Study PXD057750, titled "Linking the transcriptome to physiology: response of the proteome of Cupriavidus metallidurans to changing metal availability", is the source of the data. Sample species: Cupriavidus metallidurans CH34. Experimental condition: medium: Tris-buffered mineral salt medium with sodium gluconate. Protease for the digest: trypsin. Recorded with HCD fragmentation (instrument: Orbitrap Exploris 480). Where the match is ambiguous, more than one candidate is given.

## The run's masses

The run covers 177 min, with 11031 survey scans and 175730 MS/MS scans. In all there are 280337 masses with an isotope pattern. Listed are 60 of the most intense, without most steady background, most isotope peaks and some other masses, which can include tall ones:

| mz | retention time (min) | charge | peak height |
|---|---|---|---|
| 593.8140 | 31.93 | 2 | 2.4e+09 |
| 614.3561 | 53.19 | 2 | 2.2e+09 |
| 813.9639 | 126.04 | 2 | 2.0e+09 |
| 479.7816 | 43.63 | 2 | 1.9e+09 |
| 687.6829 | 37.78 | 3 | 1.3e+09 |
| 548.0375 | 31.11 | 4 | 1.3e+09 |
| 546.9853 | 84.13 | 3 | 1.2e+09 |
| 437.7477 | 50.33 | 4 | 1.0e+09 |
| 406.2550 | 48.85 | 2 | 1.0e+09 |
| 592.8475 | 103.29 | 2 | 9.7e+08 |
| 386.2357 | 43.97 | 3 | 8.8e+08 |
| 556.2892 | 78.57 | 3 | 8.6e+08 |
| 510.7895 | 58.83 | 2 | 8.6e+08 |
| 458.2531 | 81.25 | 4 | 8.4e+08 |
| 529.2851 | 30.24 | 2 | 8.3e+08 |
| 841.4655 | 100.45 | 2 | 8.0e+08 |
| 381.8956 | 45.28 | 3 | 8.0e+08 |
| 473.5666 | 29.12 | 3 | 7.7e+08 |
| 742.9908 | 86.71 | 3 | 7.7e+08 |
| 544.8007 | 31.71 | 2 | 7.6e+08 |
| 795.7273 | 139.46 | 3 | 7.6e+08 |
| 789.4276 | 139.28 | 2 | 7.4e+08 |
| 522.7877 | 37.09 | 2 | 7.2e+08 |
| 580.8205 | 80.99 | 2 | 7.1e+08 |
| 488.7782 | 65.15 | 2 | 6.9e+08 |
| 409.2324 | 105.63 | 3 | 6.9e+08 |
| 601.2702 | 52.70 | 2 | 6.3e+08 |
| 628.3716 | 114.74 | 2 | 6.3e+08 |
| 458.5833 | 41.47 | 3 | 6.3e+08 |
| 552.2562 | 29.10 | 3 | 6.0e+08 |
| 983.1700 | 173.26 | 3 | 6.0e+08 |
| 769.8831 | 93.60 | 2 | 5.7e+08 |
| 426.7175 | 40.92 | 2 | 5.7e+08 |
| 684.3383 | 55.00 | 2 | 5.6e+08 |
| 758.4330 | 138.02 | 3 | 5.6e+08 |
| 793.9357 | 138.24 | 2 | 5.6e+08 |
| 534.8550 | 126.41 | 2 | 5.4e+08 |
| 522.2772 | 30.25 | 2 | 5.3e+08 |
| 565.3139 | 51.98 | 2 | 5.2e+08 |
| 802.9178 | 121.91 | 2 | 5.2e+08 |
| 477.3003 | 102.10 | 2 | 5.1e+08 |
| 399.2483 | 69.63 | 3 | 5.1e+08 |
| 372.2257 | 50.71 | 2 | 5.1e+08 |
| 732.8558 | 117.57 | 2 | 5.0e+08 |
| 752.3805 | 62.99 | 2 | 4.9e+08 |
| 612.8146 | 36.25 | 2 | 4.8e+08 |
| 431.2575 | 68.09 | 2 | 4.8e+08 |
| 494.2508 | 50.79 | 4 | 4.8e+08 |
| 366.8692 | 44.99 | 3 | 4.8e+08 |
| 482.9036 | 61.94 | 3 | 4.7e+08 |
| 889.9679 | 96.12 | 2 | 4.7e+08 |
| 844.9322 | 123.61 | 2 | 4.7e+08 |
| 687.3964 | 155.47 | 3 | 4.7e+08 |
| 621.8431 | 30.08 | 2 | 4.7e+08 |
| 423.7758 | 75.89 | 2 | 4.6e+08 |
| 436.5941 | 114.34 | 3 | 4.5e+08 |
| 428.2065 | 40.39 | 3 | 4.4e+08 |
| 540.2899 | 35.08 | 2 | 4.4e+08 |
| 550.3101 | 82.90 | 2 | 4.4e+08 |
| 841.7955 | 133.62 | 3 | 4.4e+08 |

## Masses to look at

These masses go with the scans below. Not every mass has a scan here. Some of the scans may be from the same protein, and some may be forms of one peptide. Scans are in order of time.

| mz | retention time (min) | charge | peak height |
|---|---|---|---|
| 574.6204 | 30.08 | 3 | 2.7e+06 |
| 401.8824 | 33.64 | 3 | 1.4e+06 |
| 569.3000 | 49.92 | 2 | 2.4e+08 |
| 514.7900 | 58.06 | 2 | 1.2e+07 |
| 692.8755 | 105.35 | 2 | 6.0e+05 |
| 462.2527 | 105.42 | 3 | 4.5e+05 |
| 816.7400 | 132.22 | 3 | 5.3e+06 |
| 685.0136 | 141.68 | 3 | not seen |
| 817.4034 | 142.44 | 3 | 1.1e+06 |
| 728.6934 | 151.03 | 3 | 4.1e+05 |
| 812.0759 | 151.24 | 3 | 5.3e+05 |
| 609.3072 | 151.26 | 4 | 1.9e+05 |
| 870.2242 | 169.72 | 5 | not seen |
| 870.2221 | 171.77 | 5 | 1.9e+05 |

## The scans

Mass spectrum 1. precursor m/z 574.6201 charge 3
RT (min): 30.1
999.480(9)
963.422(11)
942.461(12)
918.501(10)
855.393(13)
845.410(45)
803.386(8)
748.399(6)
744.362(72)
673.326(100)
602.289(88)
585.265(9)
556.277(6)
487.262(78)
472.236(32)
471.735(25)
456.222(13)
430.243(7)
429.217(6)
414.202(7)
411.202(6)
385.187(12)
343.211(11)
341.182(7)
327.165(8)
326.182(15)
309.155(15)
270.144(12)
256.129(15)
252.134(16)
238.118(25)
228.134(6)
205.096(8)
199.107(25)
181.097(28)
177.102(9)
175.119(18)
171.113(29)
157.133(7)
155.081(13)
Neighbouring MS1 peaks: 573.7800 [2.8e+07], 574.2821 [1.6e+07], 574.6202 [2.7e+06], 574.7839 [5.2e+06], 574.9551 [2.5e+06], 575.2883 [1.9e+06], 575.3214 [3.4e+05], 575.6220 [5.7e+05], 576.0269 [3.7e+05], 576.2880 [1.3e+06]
Peak assignments: y6 (748.40); y8 (918.50)
Leading candidate: NEM(ox)SVNIGISDKDRK 60%; alternatively something unlisted 40%
Source protein: DNA protection during starvation or oxydative stress transcription regulator protein Metalloregulation DNA-binding stress protein (dpsA, Q1LJ63), if the peptide is right

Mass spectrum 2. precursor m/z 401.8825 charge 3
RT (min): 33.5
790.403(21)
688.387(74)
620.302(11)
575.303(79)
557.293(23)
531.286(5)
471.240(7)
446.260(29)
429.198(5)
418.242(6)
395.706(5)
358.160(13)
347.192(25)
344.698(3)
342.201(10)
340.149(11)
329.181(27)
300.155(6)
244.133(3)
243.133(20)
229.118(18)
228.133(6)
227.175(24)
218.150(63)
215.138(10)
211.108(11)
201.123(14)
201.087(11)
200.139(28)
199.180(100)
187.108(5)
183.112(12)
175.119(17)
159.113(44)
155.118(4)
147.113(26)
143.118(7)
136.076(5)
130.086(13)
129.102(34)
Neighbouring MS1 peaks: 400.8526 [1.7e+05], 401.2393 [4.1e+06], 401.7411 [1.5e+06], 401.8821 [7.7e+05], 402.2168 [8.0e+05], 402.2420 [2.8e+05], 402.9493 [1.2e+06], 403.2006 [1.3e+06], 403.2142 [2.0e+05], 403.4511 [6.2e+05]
Peak assignments: a2 (159.11); y1 (175.12); b2 (187.11); y7^2 (395.71); y3 (418.24); y5 (620.30); y7 (790.40)
Leading candidate: SVNIGISDKDR 75%; alternatively something unlisted 25%
Source protein: DNA protection during starvation or oxydative stress transcription regulator protein Metalloregulation DNA-binding stress protein (dpsA, Q1LJ63), if the peptide is right

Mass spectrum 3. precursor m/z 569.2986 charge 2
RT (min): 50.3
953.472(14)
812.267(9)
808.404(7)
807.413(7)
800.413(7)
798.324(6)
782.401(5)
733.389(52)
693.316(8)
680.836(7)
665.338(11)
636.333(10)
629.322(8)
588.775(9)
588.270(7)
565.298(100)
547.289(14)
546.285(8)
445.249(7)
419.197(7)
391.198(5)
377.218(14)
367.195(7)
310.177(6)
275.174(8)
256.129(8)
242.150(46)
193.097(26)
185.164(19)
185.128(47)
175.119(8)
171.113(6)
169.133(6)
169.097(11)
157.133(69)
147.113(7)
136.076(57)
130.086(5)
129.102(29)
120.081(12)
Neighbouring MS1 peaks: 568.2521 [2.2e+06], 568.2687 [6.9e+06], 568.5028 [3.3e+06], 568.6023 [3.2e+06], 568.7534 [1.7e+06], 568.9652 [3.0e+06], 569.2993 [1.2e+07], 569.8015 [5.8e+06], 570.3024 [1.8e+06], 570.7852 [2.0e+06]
Peak assignments: y1-H2O (129.10); y1-NH3 (130.09); immonium Y (136.08); y1 (147.11); a2 (157.13); PA internal (169.10); LG internal (171.11); b2 (185.13); b3 (242.15); PGT internal (256.13); y2 (310.18); y7^2 (367.20); y5-H2O (547.29); y5 (565.30); y6 (636.33); y7 (733.39); y9 (953.47)
Leading candidate: ALGYPAPGTYK 99%
Source protein: DNA protection during starvation or oxydative stress transcription regulator protein Metalloregulation DNA-binding stress protein (dpsA, Q1LJ63)

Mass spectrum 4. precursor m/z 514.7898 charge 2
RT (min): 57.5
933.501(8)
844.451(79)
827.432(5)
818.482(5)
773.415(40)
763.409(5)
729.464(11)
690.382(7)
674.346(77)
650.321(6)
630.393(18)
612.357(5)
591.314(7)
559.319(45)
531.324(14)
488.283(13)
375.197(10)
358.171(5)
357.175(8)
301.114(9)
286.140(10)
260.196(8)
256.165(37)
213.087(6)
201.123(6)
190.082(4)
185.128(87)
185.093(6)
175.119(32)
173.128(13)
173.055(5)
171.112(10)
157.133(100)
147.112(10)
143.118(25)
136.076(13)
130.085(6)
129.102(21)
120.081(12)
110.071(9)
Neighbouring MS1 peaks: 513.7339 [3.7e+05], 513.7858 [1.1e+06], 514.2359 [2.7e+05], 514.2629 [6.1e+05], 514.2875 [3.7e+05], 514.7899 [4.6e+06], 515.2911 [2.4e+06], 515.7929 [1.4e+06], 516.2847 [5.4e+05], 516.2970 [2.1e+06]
Peak assignments: AV-CO internal (143.12); a2 (157.13); AV internal (171.11); y1 (175.12); b2 (185.13); b3 (256.17); AVD internal (286.14); AVDA internal (357.18); y3-NH3 (358.17); y3 (375.20); y4 (488.28); y5 (559.32); y6 (674.35); y7 (773.42); y8-NH3 (827.43); y8 (844.45)
Leading candidate: ALAVDAIAER 99%
Source protein: DNA protection during starvation or oxydative stress transcription regulator protein Metalloregulation DNA-binding stress protein (dpsA, Q1LJ63)

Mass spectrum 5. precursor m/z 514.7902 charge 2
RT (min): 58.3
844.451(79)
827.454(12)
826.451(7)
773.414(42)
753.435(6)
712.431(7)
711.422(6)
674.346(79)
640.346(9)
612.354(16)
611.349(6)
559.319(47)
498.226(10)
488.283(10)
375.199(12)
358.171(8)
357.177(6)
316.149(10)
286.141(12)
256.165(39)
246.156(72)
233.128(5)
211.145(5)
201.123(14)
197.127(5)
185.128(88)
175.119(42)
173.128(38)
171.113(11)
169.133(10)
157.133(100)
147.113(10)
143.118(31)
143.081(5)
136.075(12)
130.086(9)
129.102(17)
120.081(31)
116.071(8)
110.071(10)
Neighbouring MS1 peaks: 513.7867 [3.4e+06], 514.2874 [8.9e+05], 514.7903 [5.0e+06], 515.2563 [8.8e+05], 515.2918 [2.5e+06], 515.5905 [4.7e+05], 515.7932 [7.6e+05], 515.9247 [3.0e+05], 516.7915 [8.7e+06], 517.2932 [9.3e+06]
The same precursor as scan 4. Recurring here: scan 4's b3, y1, y3, y4, y5, y6, y7 and y8.
Peak assignments: AV-CO internal (143.12); a2 (157.13); AV internal (171.11); y1 (175.12); b2 (185.13); b3 (256.17); AVD internal (286.14); AVDA internal (357.18); y3-NH3 (358.17); y3 (375.20); y4 (488.28); y5 (559.32); y6 (674.35); y7 (773.41); y8 (844.45)
Leading candidate: ALAVDAIAER 99%
Source protein: DNA protection during starvation or oxydative stress transcription regulator protein Metalloregulation DNA-binding stress protein (dpsA, Q1LJ63)

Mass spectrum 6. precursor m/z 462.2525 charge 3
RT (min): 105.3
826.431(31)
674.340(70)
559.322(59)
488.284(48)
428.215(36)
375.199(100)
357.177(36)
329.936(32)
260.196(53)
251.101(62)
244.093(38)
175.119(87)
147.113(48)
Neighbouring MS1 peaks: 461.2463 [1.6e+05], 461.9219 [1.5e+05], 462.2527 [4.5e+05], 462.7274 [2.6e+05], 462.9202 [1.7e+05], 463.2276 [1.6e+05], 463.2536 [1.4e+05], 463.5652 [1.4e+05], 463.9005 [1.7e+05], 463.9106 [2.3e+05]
Relative to scan 5, the neutral mass is about 356.17 Da heavier. Recurring here: that scan's y1, y3, y4 and y5.
Peak assignments: y1 (175.12); b2 (244.09); b3 (357.18); y3 (375.20); b4 (428.22); y4 (488.28); y5 (559.32); b8 (826.43)
Leading candidate: NELALAVDAIAER 99%
Source protein: DNA protection during starvation or oxydative stress transcription regulator protein Metalloregulation DNA-binding stress protein (dpsA, Q1LJ63)

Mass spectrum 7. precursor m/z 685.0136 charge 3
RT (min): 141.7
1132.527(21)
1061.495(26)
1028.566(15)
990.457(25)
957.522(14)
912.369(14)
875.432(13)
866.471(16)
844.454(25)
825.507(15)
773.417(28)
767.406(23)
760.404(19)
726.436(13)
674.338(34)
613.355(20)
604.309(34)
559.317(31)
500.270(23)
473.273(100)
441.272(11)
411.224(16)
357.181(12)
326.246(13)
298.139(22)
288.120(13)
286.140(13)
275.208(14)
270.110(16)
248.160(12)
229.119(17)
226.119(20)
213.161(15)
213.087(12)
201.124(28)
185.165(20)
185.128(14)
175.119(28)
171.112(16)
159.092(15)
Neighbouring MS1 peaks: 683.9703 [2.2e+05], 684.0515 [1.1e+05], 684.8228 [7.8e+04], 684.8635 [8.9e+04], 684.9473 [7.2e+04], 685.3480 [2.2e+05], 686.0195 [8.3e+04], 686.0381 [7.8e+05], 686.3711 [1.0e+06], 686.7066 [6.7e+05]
Compared with scan 6, this peptide measures about 668.28 Da heavier. Shared peaks include that scan's y1 and y5. Moved by the same mass: that scan's b2 to 912.37 (b7 here).
Peak assignments: y1 (175.12); AVD internal (286.14); y5 (559.32); y6 (674.34); y7 (773.42); y8 (844.45); b7 (912.37); y9 (957.52); y10 (1028.57)
Leading candidate: FETQYNELALAVDAIAER 90%
Source protein: DNA protection during starvation or oxydative stress transcription regulator protein Metalloregulation DNA-binding stress protein (dpsA, Q1LJ63)

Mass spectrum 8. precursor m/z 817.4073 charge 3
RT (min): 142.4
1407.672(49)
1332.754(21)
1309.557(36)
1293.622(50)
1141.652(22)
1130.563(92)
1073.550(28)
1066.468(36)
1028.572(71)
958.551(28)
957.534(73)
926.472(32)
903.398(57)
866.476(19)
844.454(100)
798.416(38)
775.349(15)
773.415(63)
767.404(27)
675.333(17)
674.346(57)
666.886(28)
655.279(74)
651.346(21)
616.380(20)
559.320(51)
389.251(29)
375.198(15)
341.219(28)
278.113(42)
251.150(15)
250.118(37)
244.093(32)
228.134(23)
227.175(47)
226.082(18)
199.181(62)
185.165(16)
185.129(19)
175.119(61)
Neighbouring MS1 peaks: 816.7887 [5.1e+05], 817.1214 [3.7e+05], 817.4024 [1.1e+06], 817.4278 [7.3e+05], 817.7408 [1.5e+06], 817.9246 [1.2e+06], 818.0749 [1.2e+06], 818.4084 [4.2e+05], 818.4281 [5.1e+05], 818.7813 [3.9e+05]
Relative to scan 7, the neutral mass is about 397.18 Da heavier. Recurring here: scan 7's y1, y5, y6, y7, y8, y9 and y10. Shifted by that mass: scan 7's b7 to 1309.56 (b10 here).
Peak assignments: y1 (175.12); LA internal (185.13); NE-H2O internal (226.08); NE internal (244.09); YN-CO internal (250.12); b2 (251.15); YN internal (278.11); y3 (375.20); y5 (559.32); b10^2 (655.28); y6 (674.35); y7 (773.42); b6 (775.35); y8 (844.45); b7 (903.40); y9 (957.53); y10 (1028.57); b8 (1066.47); y11 (1141.65); b10 (1309.56)
Leading candidate: HLM(ox)FETQYNELALAVDAIAER 99%
Source protein: DNA protection during starvation or oxydative stress transcription regulator protein Metalloregulation DNA-binding stress protein (dpsA, Q1LJ63)

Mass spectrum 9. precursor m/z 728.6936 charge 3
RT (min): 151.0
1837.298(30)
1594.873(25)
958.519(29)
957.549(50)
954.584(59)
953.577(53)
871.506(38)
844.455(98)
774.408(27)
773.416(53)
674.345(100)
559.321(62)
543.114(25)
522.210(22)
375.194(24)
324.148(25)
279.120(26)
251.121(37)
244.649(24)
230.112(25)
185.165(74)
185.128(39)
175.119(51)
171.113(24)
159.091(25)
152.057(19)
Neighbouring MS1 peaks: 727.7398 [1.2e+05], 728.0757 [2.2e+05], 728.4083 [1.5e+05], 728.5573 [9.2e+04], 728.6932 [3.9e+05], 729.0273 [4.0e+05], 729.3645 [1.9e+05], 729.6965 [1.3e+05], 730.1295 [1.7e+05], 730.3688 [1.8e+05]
Against scan 7, this peptide measures about 131.04 Da heavier. The peaks in common include that scan's y1, y5, y6, y7 and y8.
Peak assignments: AV internal (171.11); y1 (175.12); LA internal (185.13); TQ internal (230.11); y4^2 (244.65); a2 (251.12); b2 (279.12); y3 (375.19); y5 (559.32); y6 (674.35); y7 (773.42); y14^2 (774.41); y8 (844.46); y9 (957.55)
Leading candidate: MFETQYNELALAVDAIAER 99%
Source protein: DNA protection during starvation or oxydative stress transcription regulator protein Metalloregulation DNA-binding stress protein (dpsA, Q1LJ63)

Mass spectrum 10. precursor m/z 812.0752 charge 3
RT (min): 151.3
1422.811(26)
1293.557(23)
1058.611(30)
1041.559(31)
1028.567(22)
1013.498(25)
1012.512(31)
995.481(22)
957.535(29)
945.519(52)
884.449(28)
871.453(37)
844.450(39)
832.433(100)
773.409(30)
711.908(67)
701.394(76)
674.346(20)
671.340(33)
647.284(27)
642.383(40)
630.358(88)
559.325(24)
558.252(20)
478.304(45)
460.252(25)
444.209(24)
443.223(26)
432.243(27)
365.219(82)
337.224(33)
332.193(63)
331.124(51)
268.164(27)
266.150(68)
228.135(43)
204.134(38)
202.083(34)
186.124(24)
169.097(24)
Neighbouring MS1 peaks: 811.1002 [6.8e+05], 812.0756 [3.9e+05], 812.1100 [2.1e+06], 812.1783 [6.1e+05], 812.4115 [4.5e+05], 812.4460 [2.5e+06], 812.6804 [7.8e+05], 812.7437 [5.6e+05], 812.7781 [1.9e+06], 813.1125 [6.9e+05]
Against scan 8, the neutral mass is about 16.00 Da lighter. Shared peaks include that scan's y5, y6, y7, y8, y9 and y10. Shifted by that mass, divided by the ion's charge: that scan's b10 to 1293.56, b10^2 to 647.28.
Peak assignments: b7^2 (444.21); y5 (559.33); b10^2 (647.28); y6 (674.35); y7 (773.41); y8 (844.45); y9 (957.54); y10 (1028.57); b10 (1293.56)
Leading candidate: HLMFETQYNELALAVDAIAER 90%
Source protein: DNA protection during starvation or oxydative stress transcription regulator protein Metalloregulation DNA-binding stress protein (dpsA, Q1LJ63)

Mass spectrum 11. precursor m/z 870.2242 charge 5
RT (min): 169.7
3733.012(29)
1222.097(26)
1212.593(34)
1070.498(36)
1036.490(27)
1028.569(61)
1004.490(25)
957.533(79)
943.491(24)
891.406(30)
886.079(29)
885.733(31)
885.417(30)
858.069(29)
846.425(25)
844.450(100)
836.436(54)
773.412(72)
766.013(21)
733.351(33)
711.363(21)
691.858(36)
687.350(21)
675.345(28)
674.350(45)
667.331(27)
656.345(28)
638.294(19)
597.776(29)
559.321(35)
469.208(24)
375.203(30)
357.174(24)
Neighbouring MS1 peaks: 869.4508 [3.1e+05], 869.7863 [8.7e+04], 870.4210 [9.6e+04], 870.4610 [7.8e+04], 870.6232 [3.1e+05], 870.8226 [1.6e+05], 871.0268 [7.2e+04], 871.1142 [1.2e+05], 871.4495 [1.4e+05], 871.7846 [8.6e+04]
Peak assignments: y3 (375.20); b7^2 (469.21); y5 (559.32); b10^2 (597.78); y6-H2O (656.35); y6 (674.35); y7 (773.41); y8 (844.45); b22^3 (891.41); y9 (957.53); y10 (1028.57); b8 (1036.49)
Leading candidate: THNFHWNVTGPMFNTLHLM(ox)FETQYNELALAVDAIAER 50%; alternatively THNFHWNVTGPM(ox)FNTLHLMFETQYNELALAVDAIAER 40%
Source protein: DNA protection during starvation or oxydative stress transcription regulator protein Metalloregulation DNA-binding stress protein (dpsA, Q1LJ63)

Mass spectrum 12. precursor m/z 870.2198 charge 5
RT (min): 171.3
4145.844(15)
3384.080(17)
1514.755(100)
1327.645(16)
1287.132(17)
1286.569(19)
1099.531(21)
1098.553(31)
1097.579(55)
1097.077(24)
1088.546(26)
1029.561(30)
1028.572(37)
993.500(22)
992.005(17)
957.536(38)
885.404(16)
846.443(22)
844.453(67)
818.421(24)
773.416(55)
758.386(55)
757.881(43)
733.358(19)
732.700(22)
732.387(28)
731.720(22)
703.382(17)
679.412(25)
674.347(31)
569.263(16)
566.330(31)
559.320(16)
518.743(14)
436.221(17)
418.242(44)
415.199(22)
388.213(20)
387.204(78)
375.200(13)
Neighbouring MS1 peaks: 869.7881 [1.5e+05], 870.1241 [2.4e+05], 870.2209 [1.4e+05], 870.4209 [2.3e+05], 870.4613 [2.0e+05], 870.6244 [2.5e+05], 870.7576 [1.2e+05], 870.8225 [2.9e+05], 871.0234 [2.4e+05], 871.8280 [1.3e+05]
Compared with scan 8, this peptide measures about 1896.86 Da heavier. Recurring here: scan 8's y3, y5, y6, y7, y8, y9 and y10.
Peak assignments: y3 (375.20); b8^2 (518.74); y5 (559.32); b9^2 (569.26); y6 (674.35); y7 (773.42); y8 (844.45); y9 (957.54); y10 (1028.57)
Leading candidate: THNFHWNVTGPM(ox)FNTLHLMFETQYNELALAVDAIAER 50%; alternatively THNFHWNVTGPMFNTLHLM(ox)FETQYNELALAVDAIAER 40%
Source protein: DNA protection during starvation or oxydative stress transcription regulator protein Metalloregulation DNA-binding stress protein (dpsA, Q1LJ63)

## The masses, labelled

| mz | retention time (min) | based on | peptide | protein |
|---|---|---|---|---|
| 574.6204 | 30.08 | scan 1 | NEM(ox)SVNIGISDKDRK (uncertain) | dpsA, if the peptide is right |
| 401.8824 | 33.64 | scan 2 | SVNIGISDKDR (uncertain) | dpsA, if the peptide is right |
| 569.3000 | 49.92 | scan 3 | ALGYPAPGTYK | dpsA |
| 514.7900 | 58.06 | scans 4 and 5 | ALAVDAIAER | dpsA |
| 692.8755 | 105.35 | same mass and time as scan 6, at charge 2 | NELALAVDAIAER | dpsA |
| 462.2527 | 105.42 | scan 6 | NELALAVDAIAER | dpsA |
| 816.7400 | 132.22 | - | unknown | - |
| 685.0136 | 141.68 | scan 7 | FETQYNELALAVDAIAER | dpsA |
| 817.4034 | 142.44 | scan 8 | HLM(ox)FETQYNELALAVDAIAER | dpsA |
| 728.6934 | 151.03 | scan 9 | MFETQYNELALAVDAIAER | dpsA |
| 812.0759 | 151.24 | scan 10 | HLMFETQYNELALAVDAIAER | dpsA |
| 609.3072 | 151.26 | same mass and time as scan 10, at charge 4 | HLMFETQYNELALAVDAIAER | dpsA |
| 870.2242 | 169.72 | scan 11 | THNFHWNVTGPMFNTLHLM(ox)FETQYNELALAVDAIAER (site uncertain) | dpsA |
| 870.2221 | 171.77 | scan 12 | THNFHWNVTGPM(ox)FNTLHLMFETQYNELALAVDAIAER (site uncertain) | dpsA |

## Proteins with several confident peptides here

- Scans 3, 4, 5, 6, 7, 8, 9, 10, 11 and 12: 7 peptides of DNA protection during starvation or oxydative stress transcription regulator protein Metalloregulation DNA-binding stress protein (dpsA, Q1LJ63). These scans cover residues 39-75 and 78-88 of its 161 residues. Scans 1 and 2 may belong here too.